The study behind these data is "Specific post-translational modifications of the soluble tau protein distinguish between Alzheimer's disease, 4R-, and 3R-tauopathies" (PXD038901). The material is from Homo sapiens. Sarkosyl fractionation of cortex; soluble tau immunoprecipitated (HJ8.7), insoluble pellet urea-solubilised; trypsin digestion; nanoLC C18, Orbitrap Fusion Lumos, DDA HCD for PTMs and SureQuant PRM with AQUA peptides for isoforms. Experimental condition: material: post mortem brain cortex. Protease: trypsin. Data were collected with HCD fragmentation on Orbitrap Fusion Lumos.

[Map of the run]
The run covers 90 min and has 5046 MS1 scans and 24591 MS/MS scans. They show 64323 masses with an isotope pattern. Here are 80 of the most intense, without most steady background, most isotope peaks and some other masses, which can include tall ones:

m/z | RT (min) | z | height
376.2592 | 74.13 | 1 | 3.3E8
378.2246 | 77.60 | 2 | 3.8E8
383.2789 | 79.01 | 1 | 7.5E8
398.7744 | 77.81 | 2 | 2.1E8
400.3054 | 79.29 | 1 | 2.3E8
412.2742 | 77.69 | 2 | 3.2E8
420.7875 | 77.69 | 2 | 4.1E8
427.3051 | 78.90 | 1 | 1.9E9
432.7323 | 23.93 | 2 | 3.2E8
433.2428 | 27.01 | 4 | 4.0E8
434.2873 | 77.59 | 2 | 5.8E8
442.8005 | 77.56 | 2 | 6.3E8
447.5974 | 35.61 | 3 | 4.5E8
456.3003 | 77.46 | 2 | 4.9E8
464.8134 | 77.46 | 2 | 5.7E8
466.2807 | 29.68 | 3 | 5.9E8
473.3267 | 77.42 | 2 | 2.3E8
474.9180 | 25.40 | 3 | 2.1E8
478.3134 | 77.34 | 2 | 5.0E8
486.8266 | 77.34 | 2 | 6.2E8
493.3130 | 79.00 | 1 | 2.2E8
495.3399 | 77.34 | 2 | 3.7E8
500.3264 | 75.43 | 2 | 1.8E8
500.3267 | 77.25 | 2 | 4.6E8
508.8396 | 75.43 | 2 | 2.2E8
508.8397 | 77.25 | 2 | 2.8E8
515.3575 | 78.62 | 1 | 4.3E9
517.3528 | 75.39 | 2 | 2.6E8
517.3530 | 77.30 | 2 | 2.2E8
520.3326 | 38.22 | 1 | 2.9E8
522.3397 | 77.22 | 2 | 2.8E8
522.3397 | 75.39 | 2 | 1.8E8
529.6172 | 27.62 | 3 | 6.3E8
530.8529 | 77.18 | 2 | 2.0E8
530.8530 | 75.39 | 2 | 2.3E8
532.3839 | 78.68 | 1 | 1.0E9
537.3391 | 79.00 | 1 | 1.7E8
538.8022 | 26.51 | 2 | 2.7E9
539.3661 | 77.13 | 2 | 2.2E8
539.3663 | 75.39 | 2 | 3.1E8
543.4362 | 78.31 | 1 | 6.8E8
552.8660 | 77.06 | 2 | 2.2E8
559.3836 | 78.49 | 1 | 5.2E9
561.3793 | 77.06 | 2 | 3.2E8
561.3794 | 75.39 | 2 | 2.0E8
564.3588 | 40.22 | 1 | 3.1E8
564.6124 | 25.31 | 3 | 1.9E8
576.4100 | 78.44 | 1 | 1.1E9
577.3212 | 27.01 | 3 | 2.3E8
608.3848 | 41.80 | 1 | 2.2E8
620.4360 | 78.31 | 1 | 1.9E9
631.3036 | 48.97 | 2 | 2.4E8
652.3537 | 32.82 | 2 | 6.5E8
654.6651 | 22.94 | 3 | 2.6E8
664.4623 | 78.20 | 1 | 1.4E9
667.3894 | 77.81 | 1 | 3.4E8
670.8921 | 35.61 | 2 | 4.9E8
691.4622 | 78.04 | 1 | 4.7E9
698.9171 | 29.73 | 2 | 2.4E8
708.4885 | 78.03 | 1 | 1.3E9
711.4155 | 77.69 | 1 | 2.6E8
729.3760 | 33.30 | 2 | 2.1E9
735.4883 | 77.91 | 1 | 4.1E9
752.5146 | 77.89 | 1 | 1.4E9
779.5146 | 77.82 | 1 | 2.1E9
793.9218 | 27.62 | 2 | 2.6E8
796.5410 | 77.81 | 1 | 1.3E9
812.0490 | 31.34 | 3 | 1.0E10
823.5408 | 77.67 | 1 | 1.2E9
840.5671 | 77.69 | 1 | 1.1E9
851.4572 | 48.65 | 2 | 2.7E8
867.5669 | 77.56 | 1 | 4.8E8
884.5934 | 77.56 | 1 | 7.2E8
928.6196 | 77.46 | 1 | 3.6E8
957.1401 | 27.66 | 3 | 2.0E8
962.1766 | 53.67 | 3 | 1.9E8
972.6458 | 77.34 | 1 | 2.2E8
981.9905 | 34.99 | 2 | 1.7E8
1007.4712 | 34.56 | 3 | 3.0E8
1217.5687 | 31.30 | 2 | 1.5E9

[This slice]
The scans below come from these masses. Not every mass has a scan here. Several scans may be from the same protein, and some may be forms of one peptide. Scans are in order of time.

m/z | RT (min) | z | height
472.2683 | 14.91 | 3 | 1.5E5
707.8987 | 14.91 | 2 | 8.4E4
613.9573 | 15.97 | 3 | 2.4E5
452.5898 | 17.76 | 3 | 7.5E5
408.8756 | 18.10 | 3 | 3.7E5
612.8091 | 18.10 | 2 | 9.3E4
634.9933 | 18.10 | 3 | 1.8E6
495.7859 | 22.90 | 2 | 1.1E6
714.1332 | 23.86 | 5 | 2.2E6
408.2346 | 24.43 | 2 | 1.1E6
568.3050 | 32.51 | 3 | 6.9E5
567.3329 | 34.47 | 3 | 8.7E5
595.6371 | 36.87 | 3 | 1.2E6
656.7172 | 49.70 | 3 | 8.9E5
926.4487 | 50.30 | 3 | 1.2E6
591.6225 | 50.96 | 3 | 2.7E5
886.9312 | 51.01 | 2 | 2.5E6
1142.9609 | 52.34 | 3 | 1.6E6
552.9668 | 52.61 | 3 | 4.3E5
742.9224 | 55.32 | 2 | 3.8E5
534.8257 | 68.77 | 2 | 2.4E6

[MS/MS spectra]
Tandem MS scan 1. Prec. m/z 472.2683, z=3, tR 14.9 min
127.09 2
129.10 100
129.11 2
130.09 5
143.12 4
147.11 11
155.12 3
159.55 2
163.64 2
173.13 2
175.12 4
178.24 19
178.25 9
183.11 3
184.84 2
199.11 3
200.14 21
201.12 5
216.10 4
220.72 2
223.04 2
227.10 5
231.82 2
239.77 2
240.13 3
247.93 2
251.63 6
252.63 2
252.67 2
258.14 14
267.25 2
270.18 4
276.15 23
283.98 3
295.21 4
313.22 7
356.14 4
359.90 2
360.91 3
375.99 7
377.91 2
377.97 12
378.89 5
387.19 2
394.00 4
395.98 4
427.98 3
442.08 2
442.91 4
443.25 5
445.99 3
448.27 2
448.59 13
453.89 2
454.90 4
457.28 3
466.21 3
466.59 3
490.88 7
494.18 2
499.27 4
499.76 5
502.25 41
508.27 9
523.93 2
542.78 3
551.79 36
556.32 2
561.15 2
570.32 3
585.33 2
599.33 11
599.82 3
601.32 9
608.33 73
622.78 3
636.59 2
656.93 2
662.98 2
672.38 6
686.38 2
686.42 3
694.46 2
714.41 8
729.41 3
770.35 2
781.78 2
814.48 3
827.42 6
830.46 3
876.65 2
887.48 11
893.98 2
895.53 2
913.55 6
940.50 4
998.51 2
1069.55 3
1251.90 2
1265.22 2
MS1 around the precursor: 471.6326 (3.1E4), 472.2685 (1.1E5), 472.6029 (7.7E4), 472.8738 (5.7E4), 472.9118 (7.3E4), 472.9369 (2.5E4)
Candidates, best first:
1. AKISQGTKVPEEK | near certain, 99%
Protein: Protein kinase C beta type (PRKCB, P05771)
Peak identities: 129.10 y(1)-H2O, 608.33 y(11) 2+, 502.25 y(4), 551.79 y(10) 2+, 276.15 y(2), 200.14 b(2), 258.14 y(2)-H2O, 448.59 y(12) 3+, 147.11 y(1), 599.33 y(11)-H2O 2+, 887.48 y(8), 601.32 y(5), 508.27 y(9) 2+, 313.22 b(3), 913.55 b(9), 672.38 y(12) 2+, 251.63 y(4) 2+, 499.76 y(9)-NH3 2+, 130.09 y(1)-NH3, 227.10 internal-PE, 201.12 internal-IS, 216.10 internal-SQ, 356.14 internal-PEE, 499.27 y(9)-H2O 2+, 295.21 b(3)-H2O, 457.28 b(9) 2+, 466.59 prec-NH3 3+, 183.11 b(2)-NH3, 729.41 y(6), 599.82 y(11)-NH3 2+, 814.48 b(8), 199.11 internal-PE-CO, 542.78 y(10)-H2O 2+, 570.32 b(11) 2+, 830.46 y(7), 686.38 b(7), 895.53 b(9)-H2O, 998.51 y(9)-NH3, 173.13 internal-IS-CO, 448.27 b(9)-H2O 2+, 387.19 y(3)-H2O, 585.33 b(6)

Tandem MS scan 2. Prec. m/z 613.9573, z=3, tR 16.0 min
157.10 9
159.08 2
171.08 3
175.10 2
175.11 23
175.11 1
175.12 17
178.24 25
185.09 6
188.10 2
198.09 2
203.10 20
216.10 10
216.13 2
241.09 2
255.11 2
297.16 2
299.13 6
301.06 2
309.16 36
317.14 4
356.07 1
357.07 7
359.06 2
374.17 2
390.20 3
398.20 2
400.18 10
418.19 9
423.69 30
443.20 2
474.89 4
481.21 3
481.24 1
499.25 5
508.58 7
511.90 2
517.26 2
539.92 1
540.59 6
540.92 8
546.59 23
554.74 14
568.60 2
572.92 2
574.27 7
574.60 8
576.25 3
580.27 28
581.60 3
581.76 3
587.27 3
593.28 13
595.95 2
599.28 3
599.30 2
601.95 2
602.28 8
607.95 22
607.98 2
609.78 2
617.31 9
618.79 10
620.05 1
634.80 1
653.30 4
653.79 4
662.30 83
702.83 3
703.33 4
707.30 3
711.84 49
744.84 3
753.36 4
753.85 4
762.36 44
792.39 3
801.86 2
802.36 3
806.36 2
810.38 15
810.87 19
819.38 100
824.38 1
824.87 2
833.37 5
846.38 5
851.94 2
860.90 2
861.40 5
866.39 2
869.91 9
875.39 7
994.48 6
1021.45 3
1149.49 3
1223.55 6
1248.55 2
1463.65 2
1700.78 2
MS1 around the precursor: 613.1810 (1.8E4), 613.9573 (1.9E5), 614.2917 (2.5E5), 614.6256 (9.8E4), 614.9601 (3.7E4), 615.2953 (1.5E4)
Candidates, best first:
1. TTNTVSKFDNN(deam)GNRDR | near certain, 99%
Protein: Protein kinase C beta type (PRKCB, P05771)
Peak identities: 819.38 y(14) 2+, 662.30 y(11) 2+, 711.84 y(12) 2+, 762.36 y(13) 2+, 309.16 y(5) 2+, 423.69 y(7) 2+, 580.27 y(15) 3+, 546.59 y(14) 3+, 175.11 a(2), 607.95 prec-H2O 3+, 203.10 b(2), 810.87 y(14)-NH3 2+, 175.12 y(1), 810.38 y(14)-H2O 2+, 554.74 y(9) 2+, 618.79 y(10) 2+, 400.18 b(4)-H2O, 216.10 internal-TN, 617.31 y(5), 869.91 y(15) 2+, 418.19 b(4), 508.58 y(13) 3+, 299.13 b(3)-H2O, 994.48 b(9), 185.09 b(2)-H2O, 1223.55 b(11), 833.37 b(15) 2+, 499.25 b(5)-H2O, 861.40 y(15)-NH3 2+, 846.38 y(7), 753.85 y(13)-NH3 2+, 653.79 y(11)-NH3 2+, 653.30 y(11)-H2O 2+, 753.36 y(13)-H2O 2+, 317.14 b(3), 703.33 y(12)-NH3 2+, 702.83 y(12)-H2O 2+, 390.20 a(4), 481.21 y(8) 2+, 188.10 internal-TN-CO, 824.87 b(15)-NH3 2+, 609.78 y(10)-H2O 2+, 517.26 b(5), 443.20 internal-N(deam)GNR, 860.90 y(15)-H2O 2+, 599.30 y(5)-H2O, 216.13 internal-SK, 198.09 internal-TN-H2O, 824.38 b(15)-H2O 2+

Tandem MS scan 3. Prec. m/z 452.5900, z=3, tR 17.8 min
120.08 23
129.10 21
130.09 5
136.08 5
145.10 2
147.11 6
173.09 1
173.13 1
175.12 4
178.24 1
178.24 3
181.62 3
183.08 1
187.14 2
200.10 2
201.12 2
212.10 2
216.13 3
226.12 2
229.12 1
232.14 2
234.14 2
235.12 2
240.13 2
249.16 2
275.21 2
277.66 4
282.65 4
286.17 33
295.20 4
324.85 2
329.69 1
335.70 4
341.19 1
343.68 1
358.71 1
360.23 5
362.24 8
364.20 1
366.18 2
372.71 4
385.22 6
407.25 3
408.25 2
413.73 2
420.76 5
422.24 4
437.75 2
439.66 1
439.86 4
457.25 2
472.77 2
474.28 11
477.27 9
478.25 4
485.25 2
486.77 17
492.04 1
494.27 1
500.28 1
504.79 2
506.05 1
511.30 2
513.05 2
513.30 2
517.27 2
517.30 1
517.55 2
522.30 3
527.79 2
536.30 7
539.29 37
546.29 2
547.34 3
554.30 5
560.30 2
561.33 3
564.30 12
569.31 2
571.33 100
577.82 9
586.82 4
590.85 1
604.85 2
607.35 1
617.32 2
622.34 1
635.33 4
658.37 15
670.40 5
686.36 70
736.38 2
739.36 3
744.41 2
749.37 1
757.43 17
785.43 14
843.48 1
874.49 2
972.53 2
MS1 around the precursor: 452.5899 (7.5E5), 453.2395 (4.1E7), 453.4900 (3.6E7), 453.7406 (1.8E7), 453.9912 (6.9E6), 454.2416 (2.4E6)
Candidates, best first:
1. RVEPGFVPNKGR | near certain, 99%
Protein: Serine/threonine-protein kinase 32C (STK32C, Q86UX6)
Peak identities: 571.33 y(5), 686.36 b(6), 539.29 b(5), 286.17 y(5) 2+, 120.08 b(2)-NH3 2+, 757.43 a(7), 658.37 a(6), 785.43 b(7), 474.28 y(4), 385.22 b(3), 360.23 y(3), 670.40 y(6), 554.30 y(5)-NH3, 175.12 y(1), 335.70 y(6) 2+, 277.66 y(5)-NH3 2+, 232.14 y(2), 201.12 internal-VE-CO, 212.10 internal-PN, 457.25 y(4)-NH3, 874.49 y(8), 511.30 a(5), 437.75 y(8) 2+, 343.68 b(6) 2+, 229.12 internal-VE

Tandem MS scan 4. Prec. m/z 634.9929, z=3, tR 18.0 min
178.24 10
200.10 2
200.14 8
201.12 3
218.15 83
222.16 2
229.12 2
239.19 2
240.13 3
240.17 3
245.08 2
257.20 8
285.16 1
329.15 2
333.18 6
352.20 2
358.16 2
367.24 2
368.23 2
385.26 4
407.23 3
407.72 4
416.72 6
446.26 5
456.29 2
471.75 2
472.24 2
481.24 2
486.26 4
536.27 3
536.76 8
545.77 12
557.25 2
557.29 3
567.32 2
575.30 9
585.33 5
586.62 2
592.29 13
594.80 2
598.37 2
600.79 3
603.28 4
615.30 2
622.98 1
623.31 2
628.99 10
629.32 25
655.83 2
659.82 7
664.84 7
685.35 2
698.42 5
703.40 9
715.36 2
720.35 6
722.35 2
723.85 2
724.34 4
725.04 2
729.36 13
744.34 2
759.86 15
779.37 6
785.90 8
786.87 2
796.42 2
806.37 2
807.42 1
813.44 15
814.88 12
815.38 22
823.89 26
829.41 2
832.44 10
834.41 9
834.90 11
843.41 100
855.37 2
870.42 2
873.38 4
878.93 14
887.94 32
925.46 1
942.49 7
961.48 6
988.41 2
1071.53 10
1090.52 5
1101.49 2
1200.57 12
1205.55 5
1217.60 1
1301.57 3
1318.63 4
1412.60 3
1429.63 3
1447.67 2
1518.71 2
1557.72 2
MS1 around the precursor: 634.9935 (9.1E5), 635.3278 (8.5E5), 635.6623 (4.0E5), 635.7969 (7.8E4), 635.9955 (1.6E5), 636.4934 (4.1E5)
Candidates, best first:
1. (carb)-EGIVTATEQEVKEDIAK | likely, 70%
2. (carb)-EGIVTATEQVEKEDIAK | long shot, 15%
Two adjacent residues could be the other way round.
Protein: Heat shock protein 75 kDa, mitochondrial (TRAP1, Q12931), if the peptide is right
Peak identities for the first candidate: 843.41 b(15) 2+, 218.15 y(2), 629.32 prec-NH3 3+, 878.93 b(16) 2+, 729.36 b(13) 2+, 1200.57 b(11), 834.90 b(15)-NH3 2+, 628.99 prec-H2O 3+, 575.30 y(5), 703.40 y(6), 834.41 b(15)-H2O 2+, 200.14 y(2)-H2O, 664.84 b(12) 2+, 720.35 b(13)-H2O 2+, 446.26 y(4), 486.26 internal-EVKE, 201.12 y(2)-NH3, 557.29 y(5)-H2O, 229.12 internal-EV, 352.20 y(6) 2+, 472.24 internal-VKED, 786.87 b(14) 2+, 358.16 internal-EDI, 655.83 b(12)-H2O 2+, 870.42 b(16)-NH3 2+, 715.36 b(7), 594.80 y(10) 2+, 245.08 internal-ED

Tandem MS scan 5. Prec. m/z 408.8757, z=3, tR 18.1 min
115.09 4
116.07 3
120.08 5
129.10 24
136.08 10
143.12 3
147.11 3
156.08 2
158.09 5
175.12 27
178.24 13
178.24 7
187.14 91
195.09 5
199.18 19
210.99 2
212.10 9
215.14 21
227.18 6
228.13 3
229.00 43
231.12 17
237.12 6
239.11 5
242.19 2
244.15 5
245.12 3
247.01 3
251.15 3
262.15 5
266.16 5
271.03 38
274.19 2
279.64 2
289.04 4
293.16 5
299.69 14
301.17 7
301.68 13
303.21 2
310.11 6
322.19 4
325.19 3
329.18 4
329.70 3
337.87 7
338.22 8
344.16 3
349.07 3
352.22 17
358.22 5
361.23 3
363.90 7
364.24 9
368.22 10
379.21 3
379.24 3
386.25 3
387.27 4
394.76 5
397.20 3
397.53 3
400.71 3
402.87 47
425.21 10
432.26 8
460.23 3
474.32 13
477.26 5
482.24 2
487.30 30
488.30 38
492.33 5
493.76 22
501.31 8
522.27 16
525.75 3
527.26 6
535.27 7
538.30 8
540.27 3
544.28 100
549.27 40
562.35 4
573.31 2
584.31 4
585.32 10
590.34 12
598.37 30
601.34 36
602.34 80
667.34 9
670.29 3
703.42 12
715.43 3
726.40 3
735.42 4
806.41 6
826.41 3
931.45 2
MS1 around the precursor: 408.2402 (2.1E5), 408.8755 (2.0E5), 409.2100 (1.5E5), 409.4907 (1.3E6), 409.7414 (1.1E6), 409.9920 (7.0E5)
Candidates, best first:
1. HTYRELYSR | near certain, 99%
Protein: Malonate--CoA ligase ACSF3, mitochondrial (ACSF3, Q4G176)
Peak identities: 544.28 y(8) 2+, 402.87 prec-H2O 3+, 175.12 y(1), 493.76 y(7) 2+, 425.21 y(3), 136.08 immonium Y, 667.34 y(5), 538.30 y(4), 535.27 y(8)-H2O 2+, 806.41 y(6)-NH3, 262.15 y(2), 239.11 b(2), 158.09 y(1)-NH3, 245.12 y(2)-NH3, 344.16 b(5) 2+, 540.27 b(4)-H2O, 400.71 b(6) 2+, 525.75 b(8) 2+, 670.29 b(5)-NH3, 482.24 b(7) 2+, 279.64 b(4) 2+

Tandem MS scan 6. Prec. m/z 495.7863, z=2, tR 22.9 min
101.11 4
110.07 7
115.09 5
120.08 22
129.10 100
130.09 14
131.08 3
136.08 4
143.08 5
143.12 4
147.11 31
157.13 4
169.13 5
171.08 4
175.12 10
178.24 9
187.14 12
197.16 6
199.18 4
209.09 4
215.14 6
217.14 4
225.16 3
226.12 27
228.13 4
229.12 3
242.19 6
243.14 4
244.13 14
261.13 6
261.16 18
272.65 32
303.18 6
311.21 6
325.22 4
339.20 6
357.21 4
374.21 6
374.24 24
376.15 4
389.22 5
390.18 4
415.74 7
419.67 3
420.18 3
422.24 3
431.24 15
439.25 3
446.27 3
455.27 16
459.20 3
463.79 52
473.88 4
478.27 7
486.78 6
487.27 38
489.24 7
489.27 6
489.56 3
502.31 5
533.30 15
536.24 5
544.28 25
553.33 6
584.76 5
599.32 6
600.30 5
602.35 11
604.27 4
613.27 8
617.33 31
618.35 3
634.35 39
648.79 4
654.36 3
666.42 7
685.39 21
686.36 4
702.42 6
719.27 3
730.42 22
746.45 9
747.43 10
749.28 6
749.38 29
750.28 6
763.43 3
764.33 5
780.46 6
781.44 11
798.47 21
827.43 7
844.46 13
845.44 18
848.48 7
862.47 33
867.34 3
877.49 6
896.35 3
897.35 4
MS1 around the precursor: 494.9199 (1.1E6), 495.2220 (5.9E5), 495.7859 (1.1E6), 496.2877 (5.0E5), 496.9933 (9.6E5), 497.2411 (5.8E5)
Candidates, best first:
1. KLM(ox)LDLNK | near certain, 99%
Protein: Trifunctional enzyme subunit beta, mitochondrial (HADHB, P55084)
Peak identities: 129.10 y(1)-H2O, 463.79 prec-CH4SO 2+, 487.27 prec-NH3 2+, 862.47 y(7), 617.33 b(5), 147.11 y(1), 749.38 y(6), 374.24 y(3), 730.42 b(6), 798.47 y(7)-CH4SO, 685.39 y(6)-CH4SO, 845.44 y(7)-NH3, 261.16 y(2), 244.13 y(2)-NH3, 130.09 y(1)-NH3, 844.46 b(7), 602.35 y(5), 827.43 b(7)-NH3, 666.42 b(6)-CH4SO, 489.24 internal-LM(ox)LD, 780.46 b(7)-CH4SO, 553.33 b(5)-CH4SO, 489.27 y(4), 486.78 prec-H2O 2+, 242.19 b(2), 702.42 a(6), 599.32 b(5)-H2O, 389.22 b(3), 502.31 b(4), 600.30 b(5)-NH3, 376.15 internal-M(ox)LD, 357.21 y(3)-NH3, 101.11 a(1), 243.14 b(4)-NH3 2+, 325.22 b(3)-CH4SO, 225.16 b(2)-NH3

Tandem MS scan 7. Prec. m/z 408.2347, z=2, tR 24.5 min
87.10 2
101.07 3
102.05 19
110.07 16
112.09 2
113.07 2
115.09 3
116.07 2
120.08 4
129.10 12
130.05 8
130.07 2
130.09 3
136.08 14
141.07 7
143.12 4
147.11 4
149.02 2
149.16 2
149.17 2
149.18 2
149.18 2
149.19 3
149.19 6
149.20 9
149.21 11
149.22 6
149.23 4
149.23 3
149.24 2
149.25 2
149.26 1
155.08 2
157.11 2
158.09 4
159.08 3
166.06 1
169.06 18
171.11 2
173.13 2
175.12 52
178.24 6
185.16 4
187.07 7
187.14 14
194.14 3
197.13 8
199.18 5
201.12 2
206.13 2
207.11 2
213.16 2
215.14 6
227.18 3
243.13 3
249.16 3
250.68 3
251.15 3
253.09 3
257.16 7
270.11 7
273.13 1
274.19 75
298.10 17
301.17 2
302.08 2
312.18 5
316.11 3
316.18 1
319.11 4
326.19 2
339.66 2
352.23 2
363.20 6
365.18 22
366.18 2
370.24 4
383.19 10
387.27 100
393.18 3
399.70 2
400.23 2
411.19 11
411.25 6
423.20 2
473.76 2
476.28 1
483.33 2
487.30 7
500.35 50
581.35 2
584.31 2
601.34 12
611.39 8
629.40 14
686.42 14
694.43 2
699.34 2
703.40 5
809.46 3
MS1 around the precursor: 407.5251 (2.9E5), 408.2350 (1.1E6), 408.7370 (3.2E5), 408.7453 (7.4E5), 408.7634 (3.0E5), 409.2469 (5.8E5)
Candidates, best first:
1. EGELLVR | near certain, 99%
Protein: Malonate--CoA ligase ACSF3, mitochondrial (ACSF3, Q4G176) (or a close relative)
Peak identities: 387.27 y(3), 274.19 y(2), 175.12 y(1), 500.35 y(4), 102.05 a(1), 169.06 b(2)-H2O, 298.10 b(3)-H2O, 686.42 y(6), 629.40 y(5), 411.19 b(4)-H2O, 611.39 y(5)-H2O, 257.16 y(2)-NH3, 187.07 b(2), 215.14 internal-EL-CO, 199.18 internal-LL-CO, 185.16 internal-LV-CO, 158.09 y(1)-NH3, 370.24 y(3)-NH3, 159.08 a(2), 250.68 y(4) 2+, 316.11 b(3), 227.18 internal-LL, 243.13 internal-EL, 213.16 internal-LV, 112.09 immonium R-NH3, 157.11 y(1)-H2O, 483.33 y(4)-NH3

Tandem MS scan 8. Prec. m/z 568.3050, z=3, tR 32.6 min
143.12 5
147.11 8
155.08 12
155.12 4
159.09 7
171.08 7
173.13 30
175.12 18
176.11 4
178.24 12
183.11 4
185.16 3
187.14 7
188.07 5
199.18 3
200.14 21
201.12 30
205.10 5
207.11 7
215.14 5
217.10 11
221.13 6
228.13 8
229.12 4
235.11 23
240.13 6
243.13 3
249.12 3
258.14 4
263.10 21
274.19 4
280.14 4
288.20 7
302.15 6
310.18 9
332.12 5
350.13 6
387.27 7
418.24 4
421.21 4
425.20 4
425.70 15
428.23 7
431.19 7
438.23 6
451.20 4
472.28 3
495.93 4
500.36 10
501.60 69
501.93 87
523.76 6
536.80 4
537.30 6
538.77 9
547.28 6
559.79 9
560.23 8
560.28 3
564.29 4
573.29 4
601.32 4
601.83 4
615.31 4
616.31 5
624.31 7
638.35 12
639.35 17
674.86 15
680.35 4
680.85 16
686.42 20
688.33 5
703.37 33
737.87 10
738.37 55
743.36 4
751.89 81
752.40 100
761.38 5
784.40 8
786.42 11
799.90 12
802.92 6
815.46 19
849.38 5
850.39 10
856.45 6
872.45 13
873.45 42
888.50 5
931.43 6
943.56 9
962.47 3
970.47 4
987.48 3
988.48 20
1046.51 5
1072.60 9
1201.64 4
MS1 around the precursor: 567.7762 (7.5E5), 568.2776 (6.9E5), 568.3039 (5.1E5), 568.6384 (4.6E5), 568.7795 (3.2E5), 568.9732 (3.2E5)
Compared with scan 7, the neutral mass is about 887.44 Da heavier. Shared peaks include that scan's y(1), y(2), y(3), y(4) and y(6).
Candidates, best first:
1. VTPGFEEKEGELLVR | near certain, 99%
Protein: Malonate--CoA ligase ACSF3, mitochondrial (ACSF3, Q4G176)
Peak identities: 752.40 y(13) 2+ isotope, 501.93 y(13) 3+ isotope, 751.89 y(13) 2+, 501.60 y(13) 3+, 703.37 y(12) 2+, 173.13 a(2), 201.12 b(2), 686.42 y(6), 815.46 y(7), 175.12 y(1), 674.86 y(11) 2+, 500.36 y(4), 943.56 y(8), 1072.60 y(9), 560.23 internal-PGFEE, 431.19 internal-PGFE, 387.27 y(3), 302.15 internal-PGF, 688.33 internal-PGFEEK, 183.11 b(2)-H2O, 601.83 y(10) 2+ isotope, 536.80 y(9) 2+, 1201.64 y(10), 601.32 y(10) 2+, 274.19 y(2), 472.28 y(8) 2+
Apparently also in the isolation window: FDSFTVQYK, 2+, precursor 567.78. Ions: 147.11 y(1), 263.10 b(2), 310.18 y(2), 350.13 b(3), 438.23 y(3), 537.30 y(4), 638.35 y(5), 872.45 y(7), 987.48 y(8)

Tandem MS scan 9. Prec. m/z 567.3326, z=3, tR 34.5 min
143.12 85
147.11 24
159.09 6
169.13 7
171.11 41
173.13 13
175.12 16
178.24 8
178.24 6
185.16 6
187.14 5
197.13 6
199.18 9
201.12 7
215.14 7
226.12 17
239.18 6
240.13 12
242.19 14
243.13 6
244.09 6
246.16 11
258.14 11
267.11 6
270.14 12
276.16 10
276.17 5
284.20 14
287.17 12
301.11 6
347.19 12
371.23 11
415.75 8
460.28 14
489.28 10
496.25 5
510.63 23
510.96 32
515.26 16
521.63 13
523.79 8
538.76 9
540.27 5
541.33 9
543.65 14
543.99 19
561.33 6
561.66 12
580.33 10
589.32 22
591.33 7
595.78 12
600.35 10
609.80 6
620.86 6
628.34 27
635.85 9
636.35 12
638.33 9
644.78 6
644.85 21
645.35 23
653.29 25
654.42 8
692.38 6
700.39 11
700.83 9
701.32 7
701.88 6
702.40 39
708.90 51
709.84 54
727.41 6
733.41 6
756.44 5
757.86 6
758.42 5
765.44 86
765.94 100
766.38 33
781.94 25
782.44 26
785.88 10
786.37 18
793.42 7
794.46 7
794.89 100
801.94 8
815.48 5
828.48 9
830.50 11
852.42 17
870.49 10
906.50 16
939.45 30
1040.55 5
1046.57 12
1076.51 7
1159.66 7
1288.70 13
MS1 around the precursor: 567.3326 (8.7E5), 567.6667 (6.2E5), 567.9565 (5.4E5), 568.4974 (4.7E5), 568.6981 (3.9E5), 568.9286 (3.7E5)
Candidates, best first:
1. AVLKELSEKLELAEK | near certain, 99%
Protein: Optineurin (OPTN, Q96CV9)
Peak identities: 765.94 y(13) 2+ isotope, 765.44 y(13) 2+, 143.12 a(2), 708.90 y(12) 2+, 171.11 b(2), 702.40 y(6), 510.96 y(13) 3+ isotope, 147.11 y(1), 510.63 y(13) 3+, 645.35 y(11) 2+ isotope, 589.32 y(5), 644.85 y(11) 2+, 543.99 y(14) 3+ isotope, 460.28 y(4), 284.20 b(3), 543.65 y(14) 3+, 1288.70 y(11), 347.19 y(3), 1046.57 y(9), 561.66 prec-NH3 3+, 371.23 b(7) 2+, 830.50 y(7), 700.39 y(12)-NH3 2+, 258.14 y(2)-H2O, 870.49 b(8), 580.33 y(10) 2+, 276.16 y(2), 635.85 y(11)-H2O 2+, 541.33 b(5), 415.75 y(7) 2+, 523.79 y(9) 2+, 654.42 b(6), 1159.66 y(10), 561.33 prec-H2O 3+, 620.86 b(11) 2+, 756.44 y(13)-H2O 2+
Apparently also in the isolation window: LGLLDNHSSEFNVTR, 3+, precursor 567.96. Ions: 175.12 y(1), 276.17 y(2), 489.28 y(4), 636.35 y(5), 852.42 y(7), 939.45 y(8), 1076.51 y(9)

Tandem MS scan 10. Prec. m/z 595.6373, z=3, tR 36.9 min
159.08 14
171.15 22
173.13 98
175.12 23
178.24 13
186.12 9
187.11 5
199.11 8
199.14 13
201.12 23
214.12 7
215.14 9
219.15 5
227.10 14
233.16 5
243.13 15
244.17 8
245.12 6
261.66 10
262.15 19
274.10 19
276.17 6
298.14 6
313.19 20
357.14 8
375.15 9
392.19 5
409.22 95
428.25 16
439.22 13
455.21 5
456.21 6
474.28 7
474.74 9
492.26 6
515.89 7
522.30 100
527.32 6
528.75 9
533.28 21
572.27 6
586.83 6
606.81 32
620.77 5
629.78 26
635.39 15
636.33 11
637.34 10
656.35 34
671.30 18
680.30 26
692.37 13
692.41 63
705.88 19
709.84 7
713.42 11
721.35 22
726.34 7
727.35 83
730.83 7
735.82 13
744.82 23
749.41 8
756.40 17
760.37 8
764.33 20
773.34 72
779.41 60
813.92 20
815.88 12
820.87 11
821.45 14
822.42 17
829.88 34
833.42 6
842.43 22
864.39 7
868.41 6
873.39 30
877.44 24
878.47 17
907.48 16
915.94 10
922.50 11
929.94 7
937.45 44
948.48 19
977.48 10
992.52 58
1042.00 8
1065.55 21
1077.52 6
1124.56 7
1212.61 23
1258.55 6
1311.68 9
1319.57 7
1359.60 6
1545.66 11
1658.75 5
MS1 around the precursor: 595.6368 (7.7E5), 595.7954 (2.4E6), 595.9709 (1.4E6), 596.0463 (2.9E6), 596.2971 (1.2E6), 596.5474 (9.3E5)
Candidates, best first:
1. TGDTVVFKDGQYWIR | near certain, 99%
Protein: Malonate--CoA ligase ACSF3, mitochondrial (ACSF3, Q4G176)
Peak identities: 937.45 y(7), 656.35 y(10) 2+, 606.81 y(9) 2+, 1212.61 y(9), 175.12 y(1), 842.43 y(14) 2+, 533.28 y(8) 2+, 1065.55 y(8), 813.92 y(13) 2+, 705.88 y(11) 2+, 274.10 b(3), 822.42 y(6), 756.40 y(12) 2+, 159.08 b(2), 637.34 y(4), 375.15 b(4), 1311.68 y(10), 357.14 b(4)-H2O, 474.28 y(3), 456.21 b(5)-H2O, 833.42 y(14)-H2O 2+
Apparently also in the isolation window: VVNVSSIMSVR, 2+, precursor 595.83. Ions: 199.14 b(2), 313.19 b(3), 492.26 y(4), 692.37 y(6), 779.41 y(7), 878.47 y(8), 992.52 y(9)

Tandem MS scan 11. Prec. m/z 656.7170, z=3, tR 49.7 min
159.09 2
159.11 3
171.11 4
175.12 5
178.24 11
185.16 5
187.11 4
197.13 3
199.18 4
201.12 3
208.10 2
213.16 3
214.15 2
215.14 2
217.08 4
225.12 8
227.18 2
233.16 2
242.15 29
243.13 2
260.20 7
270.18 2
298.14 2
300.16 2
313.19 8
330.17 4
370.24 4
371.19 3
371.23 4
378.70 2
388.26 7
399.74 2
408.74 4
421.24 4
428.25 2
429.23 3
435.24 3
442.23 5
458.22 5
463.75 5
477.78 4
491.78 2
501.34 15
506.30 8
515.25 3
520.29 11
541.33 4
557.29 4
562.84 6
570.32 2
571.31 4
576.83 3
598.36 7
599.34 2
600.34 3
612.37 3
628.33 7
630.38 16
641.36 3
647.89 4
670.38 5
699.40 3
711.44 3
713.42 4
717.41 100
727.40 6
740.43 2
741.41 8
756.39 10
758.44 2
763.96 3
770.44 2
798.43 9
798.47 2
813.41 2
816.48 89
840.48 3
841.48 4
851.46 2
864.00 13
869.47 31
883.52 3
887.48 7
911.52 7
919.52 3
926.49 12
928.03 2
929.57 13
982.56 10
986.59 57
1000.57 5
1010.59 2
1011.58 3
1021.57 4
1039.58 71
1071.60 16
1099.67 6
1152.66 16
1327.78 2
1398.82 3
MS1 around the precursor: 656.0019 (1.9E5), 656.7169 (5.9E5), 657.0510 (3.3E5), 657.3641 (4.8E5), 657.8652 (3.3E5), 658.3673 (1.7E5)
Candidates, best first:
1. LQAEKADLLGIVSELQLK | near certain, 99%
Protein: Optineurin (OPTN, Q96CV9)
Peak identities: 717.41 y(6), 816.48 y(7), 1039.58 b(10), 986.59 y(9), 869.47 b(8), 242.15 b(2), 630.38 y(5), 1152.66 b(11), 501.34 y(4), 864.00 y(16) 2+, 929.57 y(8), 520.29 b(10) 2+, 982.56 b(9), 756.39 b(7), 313.19 b(3), 225.12 b(2)-NH3, 388.26 y(3), 911.52 b(17) 2+, 260.20 y(2), 1099.67 y(10), 458.22 internal-SELQ, 185.16 internal-IV-CO, 442.23 b(4), 408.74 y(7) 2+, 541.33 y(10)-H2O 2+, 217.08 internal-SE, 187.11 internal-VS, 1021.57 b(10)-H2O, 371.23 y(3)-NH3, 171.11 internal-LG, 370.24 y(3)-H2O, 330.17 internal-SEL, 199.18 internal-LL-CO, 841.48 a(8), 435.24 b(8) 2+, 919.52 y(17)-NH3 2+, 159.11 internal-VS-CO, 1398.82 y(13), 429.23 internal-IVSE, 371.19 internal-ELQ, 612.37 y(5)-H2O, 763.96 y(14) 2+, 699.40 y(6)-H2O, 641.36 b(6), 576.83 b(11) 2+, 1011.58 a(10), 213.16 internal-IV, 851.46 b(8)-H2O, 428.25 internal-KADL, 215.14 internal-EL-CO, 378.70 b(7) 2+, 1327.78 y(12), 570.32 b(5), 928.03 y(17) 2+, 798.47 y(7)-H2O, 399.74 y(7)-H2O 2+, 214.15 a(2), 227.18 internal-LL, 243.13 internal-EL, 300.16 internal-ADL, 270.18 internal-GIV, 491.78 b(9) 2+
Apparently also in the isolation window: IQAIELEDLLR, 2+, precursor 656.88. Ions: 175.12 y(1), 758.44 y(6), 887.48 y(7), 1000.57 y(8), 1071.60 y(9)

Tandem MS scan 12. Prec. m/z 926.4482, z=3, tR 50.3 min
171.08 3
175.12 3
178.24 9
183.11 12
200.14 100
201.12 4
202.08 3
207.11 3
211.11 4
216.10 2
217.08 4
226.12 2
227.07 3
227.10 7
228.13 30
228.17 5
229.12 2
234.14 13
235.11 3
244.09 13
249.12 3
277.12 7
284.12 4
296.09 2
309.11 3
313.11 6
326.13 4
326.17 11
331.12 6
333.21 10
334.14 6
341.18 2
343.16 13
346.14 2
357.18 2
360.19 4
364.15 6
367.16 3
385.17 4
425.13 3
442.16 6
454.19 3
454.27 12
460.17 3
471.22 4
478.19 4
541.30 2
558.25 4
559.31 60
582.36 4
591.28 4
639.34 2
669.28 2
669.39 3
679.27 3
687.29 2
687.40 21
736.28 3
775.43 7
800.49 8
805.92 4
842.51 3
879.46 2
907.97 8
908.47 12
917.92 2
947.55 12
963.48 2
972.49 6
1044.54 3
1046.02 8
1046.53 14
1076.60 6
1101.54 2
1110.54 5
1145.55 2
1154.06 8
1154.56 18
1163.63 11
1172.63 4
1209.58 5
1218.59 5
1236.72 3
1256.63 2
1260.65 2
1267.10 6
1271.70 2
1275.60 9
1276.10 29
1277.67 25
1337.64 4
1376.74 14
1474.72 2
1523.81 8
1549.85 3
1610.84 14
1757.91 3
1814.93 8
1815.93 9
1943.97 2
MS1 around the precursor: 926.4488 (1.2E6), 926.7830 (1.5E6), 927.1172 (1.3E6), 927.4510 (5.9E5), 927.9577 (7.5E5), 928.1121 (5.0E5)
Candidates, best first:
1. NIDQSEFEGFSFVNSEFLKPEVKS | near certain, 99%
Protein: Isoform Beta-II of Protein kinase C beta type (PRKCB, P05771-2)
Peak identities: 200.14 a(2), 559.31 y(5), 228.13 b(2), 1277.67 y(11), 687.40 y(6), 1154.56 y(20) 2+ isotope, 1376.74 y(12), 1610.84 y(14), 1046.53 y(18) 2+ isotope, 234.14 y(2), 343.16 b(3), 244.09 internal-DQ, 454.27 internal-KPEV, 908.47 y(16) 2+ isotope, 947.55 y(8), 326.17 internal-PEV, 1163.63 y(10), 333.21 y(3), 1815.93 y(16) isotope, 1275.60 y(22) 2+, 800.49 y(7), 907.97 y(16) 2+, 1523.81 y(13), 1046.02 y(18) 2+, 1154.06 y(20) 2+, 1814.93 y(16), 227.10 internal-PE, 277.12 internal-EF, 331.12 internal-DQS, 972.49 y(17) 2+, 1267.10 y(22)-NH3 2+, 1076.60 y(9), 334.14 internal-FEG, 313.11 internal-DQS-H2O, 364.15 internal-SEF, 228.17 internal-VK, 1110.54 y(19) 2+, 1209.58 y(21)-NH3 2+, 211.11 b(2)-NH3, 217.08 internal-SE, 478.19 internal-NSEF, 471.22 b(4), 326.13 b(3)-NH3, 805.92 y(14) 2+, 201.12 internal-ID-CO, 558.25 b(5), 454.19 b(4)-NH3, 460.17 internal-DQSE, 235.11 internal-FS, 207.11 internal-FS-CO, 202.08 internal-NS, 1757.91 y(15), 669.39 y(6)-H2O, 249.12 internal-EF-CO, 639.34 y(11) 2+, 1943.97 y(17), 346.14 internal-SEF-H2O, 229.12 internal-ID, 1101.54 y(19)-H2O 2+, 1145.55 y(20)-NH3 2+, 1260.65 y(11)-NH3, 963.48 y(17)-H2O 2+, 357.18 internal-IDQ, 541.30 y(5)-H2O, 669.28 b(6)-H2O, 879.46 y(15) 2+, 687.29 b(6), 216.10 internal-QS

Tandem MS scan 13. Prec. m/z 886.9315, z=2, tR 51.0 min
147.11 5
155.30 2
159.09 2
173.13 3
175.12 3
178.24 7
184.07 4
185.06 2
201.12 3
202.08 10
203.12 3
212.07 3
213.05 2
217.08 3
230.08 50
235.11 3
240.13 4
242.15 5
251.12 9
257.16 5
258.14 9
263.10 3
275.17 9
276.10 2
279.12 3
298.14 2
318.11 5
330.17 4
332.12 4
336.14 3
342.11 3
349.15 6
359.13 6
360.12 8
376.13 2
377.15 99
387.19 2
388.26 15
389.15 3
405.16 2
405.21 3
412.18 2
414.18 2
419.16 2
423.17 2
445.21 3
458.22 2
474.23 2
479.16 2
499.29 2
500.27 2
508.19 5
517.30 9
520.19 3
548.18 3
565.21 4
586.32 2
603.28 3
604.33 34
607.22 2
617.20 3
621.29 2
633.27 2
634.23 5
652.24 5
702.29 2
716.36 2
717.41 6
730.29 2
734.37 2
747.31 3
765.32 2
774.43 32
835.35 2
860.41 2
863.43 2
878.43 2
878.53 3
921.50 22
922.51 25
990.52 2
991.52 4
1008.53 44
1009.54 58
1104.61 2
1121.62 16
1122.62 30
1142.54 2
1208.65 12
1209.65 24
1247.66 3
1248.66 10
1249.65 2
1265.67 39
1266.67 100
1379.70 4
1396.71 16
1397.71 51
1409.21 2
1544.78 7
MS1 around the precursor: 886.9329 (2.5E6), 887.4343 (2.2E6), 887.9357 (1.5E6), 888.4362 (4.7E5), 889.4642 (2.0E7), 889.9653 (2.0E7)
Candidates, best first:
1. NDFMGSLSFGISELQK | near certain, 99%
Protein: Protein kinase C beta type (PRKCB, P05771)
Peak identities: 377.15 b(3), 230.08 b(2), 1008.53 y(9), 1265.67 y(12), 604.33 y(5), 774.43 y(7), 922.51 y(8) isotope, 921.50 y(8), 1121.62 y(10), 1396.71 y(13), 388.26 y(3), 1208.65 y(11), 202.08 a(2), 517.30 y(4), 275.17 y(2), 251.12 internal-FM-CO, 258.14 y(2)-NH3, 360.12 b(3)-NH3, 359.13 b(3)-H2O, 717.41 y(6), 349.15 a(3), 634.23 b(6)-H2O, 147.11 y(1), 257.16 y(2)-H2O, 508.19 b(4), 242.15 internal-LQ, 652.24 b(6), 330.17 internal-ISE, 565.21 b(5), 235.11 internal-SF, 279.12 internal-FM, 1247.66 y(12)-H2O, 747.31 b(7)-H2O, 201.12 internal-SL, 217.08 internal-SE, 212.07 b(2)-H2O, 336.14 internal-FMG, 548.18 b(5)-NH3, 405.21 internal-LSFG, 263.10 internal-DF, 173.13 internal-SL-CO, 387.19 internal-GISE, 458.22 internal-SELQ, 500.27 y(4)-NH3, 423.17 internal-FMGS, 499.29 y(4)-H2O, 213.05 b(2)-NH3, 990.52 y(9)-H2O, 586.32 y(5)-H2O, 276.10 internal-MGS, 765.32 b(7)

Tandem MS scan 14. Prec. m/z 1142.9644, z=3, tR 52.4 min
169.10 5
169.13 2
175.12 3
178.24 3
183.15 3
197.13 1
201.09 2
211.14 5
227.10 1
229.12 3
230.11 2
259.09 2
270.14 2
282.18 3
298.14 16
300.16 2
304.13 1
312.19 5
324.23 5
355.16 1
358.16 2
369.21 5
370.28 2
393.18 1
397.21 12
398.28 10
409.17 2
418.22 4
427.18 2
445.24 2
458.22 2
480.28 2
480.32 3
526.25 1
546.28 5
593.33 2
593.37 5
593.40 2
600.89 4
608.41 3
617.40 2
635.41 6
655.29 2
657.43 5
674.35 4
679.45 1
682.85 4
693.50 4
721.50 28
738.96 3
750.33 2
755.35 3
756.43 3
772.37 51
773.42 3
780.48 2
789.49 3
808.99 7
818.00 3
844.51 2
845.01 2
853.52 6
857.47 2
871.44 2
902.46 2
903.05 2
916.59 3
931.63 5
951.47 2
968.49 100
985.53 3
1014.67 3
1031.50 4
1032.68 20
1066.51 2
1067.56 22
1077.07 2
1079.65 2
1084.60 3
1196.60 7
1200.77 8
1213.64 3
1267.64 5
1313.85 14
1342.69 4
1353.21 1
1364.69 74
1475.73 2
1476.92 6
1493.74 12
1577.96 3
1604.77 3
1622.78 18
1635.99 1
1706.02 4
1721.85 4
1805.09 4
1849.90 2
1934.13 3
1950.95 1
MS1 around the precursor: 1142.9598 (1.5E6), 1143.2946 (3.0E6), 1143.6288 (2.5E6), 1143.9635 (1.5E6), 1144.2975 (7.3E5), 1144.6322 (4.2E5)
Candidates, best first:
1. KLGVPLLPLTPAIYTGAVEEPAEVPVPEQGWR | near certain, 99%
Protein: Malonate--CoA ligase ACSF3, mitochondrial (ACSF3, Q4G176)
Peak identities: 968.49 y(8), 1364.69 y(12), 772.37 y(6), 721.50 b(7), 1067.56 y(9), 1032.68 b(10), 1622.78 y(14), 298.14 internal-EPA, 1313.85 b(13), 1493.74 y(13), 397.21 internal-PAEV, 398.28 b(4), 1200.77 b(12), 1196.60 y(10), 808.99 b(16)-H2O 2+, 853.52 b(17) 2+, 1476.92 b(14), 635.41 internal-PLLPLT, 657.43 b(13) 2+, 169.10 internal-PA, 324.23 internal-PLL, 546.28 y(4), 312.19 internal-PLT, 1267.64 y(11), 931.63 b(9), 593.37 internal-PLTPAI, 211.14 internal-PL, 600.89 b(12) 2+, 682.85 y(12) 2+, 1805.09 b(18), 1721.85 y(15), 693.50 a(7), 418.22 y(3), 1706.02 b(17), 175.12 y(1), 1577.96 b(15), 818.00 b(16) 2+, 608.41 b(6), 282.18 b(3)-NH3, 1604.77 y(14)-H2O, 755.35 y(6)-NH3, 183.15 internal-PL-CO, 1934.13 b(19), 789.49 b(15) 2+, 1014.67 b(10)-H2O, 738.96 b(14) 2+, 229.12 internal-VE, 871.44 y(7), 845.01 b(17)-H2O 2+ isotope, 201.09 internal-AE, 1849.90 y(17), 480.28 internal-PLTPA, 358.16 internal-VEE, 1475.73 y(13)-H2O, 903.05 b(18) 2+, 593.33 internal-PAEVPV, 951.47 y(8)-NH3, 169.13 internal-VP-CO, 270.14 internal-TPA, 259.09 internal-EE, 427.18 internal-EEPA, 445.24 internal-PAIY, 844.51 b(17)-H2O 2+, 780.48 b(15)-H2O 2+, 370.28 a(4), 300.16 internal-AVE, 230.11 internal-TGA, 393.18 internal-YTGA, 355.16 internal-PEQ, 197.13 internal-VP, 227.10 internal-EP, 1950.95 y(18)

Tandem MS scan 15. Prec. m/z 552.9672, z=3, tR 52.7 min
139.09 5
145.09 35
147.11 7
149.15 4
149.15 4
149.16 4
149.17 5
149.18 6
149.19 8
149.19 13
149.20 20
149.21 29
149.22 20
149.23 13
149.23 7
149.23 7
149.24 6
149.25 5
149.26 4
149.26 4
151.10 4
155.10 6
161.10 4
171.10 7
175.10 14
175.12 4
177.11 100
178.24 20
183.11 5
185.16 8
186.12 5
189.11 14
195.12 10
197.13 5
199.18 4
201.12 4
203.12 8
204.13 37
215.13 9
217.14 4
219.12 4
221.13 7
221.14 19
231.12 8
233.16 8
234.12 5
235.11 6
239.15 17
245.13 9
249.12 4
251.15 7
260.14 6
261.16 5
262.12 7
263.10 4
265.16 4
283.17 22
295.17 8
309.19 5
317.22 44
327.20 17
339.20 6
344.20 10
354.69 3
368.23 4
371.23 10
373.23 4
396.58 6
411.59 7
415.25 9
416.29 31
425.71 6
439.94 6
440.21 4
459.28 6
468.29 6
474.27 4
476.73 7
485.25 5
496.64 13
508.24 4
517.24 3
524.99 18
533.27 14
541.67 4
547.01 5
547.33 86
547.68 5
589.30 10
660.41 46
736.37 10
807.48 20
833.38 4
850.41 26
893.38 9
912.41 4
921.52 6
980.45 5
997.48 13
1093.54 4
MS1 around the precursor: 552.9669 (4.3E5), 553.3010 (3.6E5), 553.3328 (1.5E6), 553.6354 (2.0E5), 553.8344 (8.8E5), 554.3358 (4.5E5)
Candidates, best first:
1. MKLTDFNFLMVLGK | near certain, 99%
Protein: Protein kinase C beta type (PRKCB, P05771)
Peak identities: 547.33 y(5), 660.41 y(6), 317.22 y(3), 204.13 y(2), 416.29 y(4), 850.41 b(7), 807.48 y(7), 997.48 b(8), 736.37 b(6), 344.20 internal-LMV, 589.30 b(5), 147.11 y(1), 921.52 y(8), 260.14 b(2), 425.71 b(7) 2+, 186.12 y(2)-H2O, 980.45 b(8)-NH3, 373.23 b(3), 1093.54 b(9)-NH3, 474.27 b(4), 833.38 b(7)-NH3

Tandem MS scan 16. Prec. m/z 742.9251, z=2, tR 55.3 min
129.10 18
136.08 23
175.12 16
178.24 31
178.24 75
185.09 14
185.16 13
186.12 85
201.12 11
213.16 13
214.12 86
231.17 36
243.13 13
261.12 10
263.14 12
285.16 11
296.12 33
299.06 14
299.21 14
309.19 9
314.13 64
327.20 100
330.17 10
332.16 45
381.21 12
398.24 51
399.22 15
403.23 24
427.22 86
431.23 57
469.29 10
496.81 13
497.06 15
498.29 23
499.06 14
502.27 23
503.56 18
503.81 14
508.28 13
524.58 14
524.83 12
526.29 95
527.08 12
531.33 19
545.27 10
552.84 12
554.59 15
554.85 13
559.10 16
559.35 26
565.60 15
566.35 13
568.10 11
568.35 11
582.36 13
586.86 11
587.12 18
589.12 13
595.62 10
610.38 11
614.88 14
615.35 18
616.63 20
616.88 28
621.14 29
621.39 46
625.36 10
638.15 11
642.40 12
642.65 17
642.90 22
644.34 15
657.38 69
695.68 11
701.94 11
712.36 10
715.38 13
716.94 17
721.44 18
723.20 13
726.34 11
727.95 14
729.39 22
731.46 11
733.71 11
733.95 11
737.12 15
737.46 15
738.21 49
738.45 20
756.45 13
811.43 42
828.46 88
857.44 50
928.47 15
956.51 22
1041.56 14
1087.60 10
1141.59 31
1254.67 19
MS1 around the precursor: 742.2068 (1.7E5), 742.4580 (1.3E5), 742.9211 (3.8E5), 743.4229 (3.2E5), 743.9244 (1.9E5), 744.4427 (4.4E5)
Candidates, best first:
1. NVLAPYAVPSELVL | very likely, 90%
Protein: Malonate--CoA ligase ACSF3, mitochondrial (ACSF3, Q4G176)
Peak identities: 327.20 b(3), 526.29 internal-PSELV, 828.46 b(8), 214.12 b(2), 427.22 internal-PSEL, 186.12 a(2), 657.38 y(6), 314.13 internal-PSE, 431.23 internal-PYAV, 398.24 b(4), 332.16 internal-APY, 811.43 b(8)-NH3, 231.17 y(2), 296.12 internal-PSE-H2O, 1141.59 b(11), 136.08 immonium Y, 729.39 b(7), 1254.67 b(12), 299.21 a(3), 213.16 y(2)-H2O, 756.45 y(7), 381.21 b(4)-NH3, 712.36 b(7)-NH3, 330.17 internal-SEL, 1087.60 y(10), 309.19 b(3)-H2O

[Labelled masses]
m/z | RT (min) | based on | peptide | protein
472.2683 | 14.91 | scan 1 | AKISQGTKVPEEK | PRKCB
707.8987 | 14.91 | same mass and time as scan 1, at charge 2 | AKISQGTKVPEEK | PRKCB
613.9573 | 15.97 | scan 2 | TTNTVSKFDNN(deam)GNRDR | PRKCB
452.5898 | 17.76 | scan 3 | RVEPGFVPNKGR | STK32C
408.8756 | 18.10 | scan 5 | HTYRELYSR | ACSF3
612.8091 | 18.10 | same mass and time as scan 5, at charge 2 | HTYRELYSR | ACSF3
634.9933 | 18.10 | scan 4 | (carb)-EGIVTATEQEVKEDIAK (uncertain) | TRAP1, if the peptide is right
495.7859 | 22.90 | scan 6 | KLM(ox)LDLNK | HADHB
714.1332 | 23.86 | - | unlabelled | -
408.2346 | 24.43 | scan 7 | EGELLVR | ACSF3 (or a close relative)
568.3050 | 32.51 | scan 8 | VTPGFEEKEGELLVR | ACSF3
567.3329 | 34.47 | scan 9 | AVLKELSEKLELAEK | OPTN
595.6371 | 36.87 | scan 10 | TGDTVVFKDGQYWIR | ACSF3
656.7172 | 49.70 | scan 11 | LQAEKADLLGIVSELQLK | OPTN
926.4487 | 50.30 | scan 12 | NIDQSEFEGFSFVNSEFLKPEVKS | PRKCB
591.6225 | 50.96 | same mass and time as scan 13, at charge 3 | NDFMGSLSFGISELQK | PRKCB
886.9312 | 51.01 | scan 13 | NDFMGSLSFGISELQK | PRKCB
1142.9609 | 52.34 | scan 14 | KLGVPLLPLTPAIYTGAVEEPAEVPVPEQGWR | ACSF3
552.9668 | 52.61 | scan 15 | MKLTDFNFLMVLGK | PRKCB
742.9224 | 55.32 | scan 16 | NVLAPYAVPSELVL | ACSF3
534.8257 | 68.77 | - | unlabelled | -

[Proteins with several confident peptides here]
- Scans 1, 2, 13 and 15: 4 peptides of Protein kinase C beta type (PRKCB, P05771). These scans cover residues 253-268 and 308-350 of its 671 residues.
- Scans 5, 7, 8, 10, 14 and 16: 6 peptides of Malonate--CoA ligase ACSF3, mitochondrial (ACSF3, Q4G176). These scans cover residues 66-74, 162-193, 414-428, 455-469 and 539-552 of its 576 residues. 1 of the peptides could also come from a close relative.
- Scans 9 and 11: 2 peptides of Optineurin (OPTN, Q96CV9). These scans cover residues 150-167 and 421-435 of its 577 residues.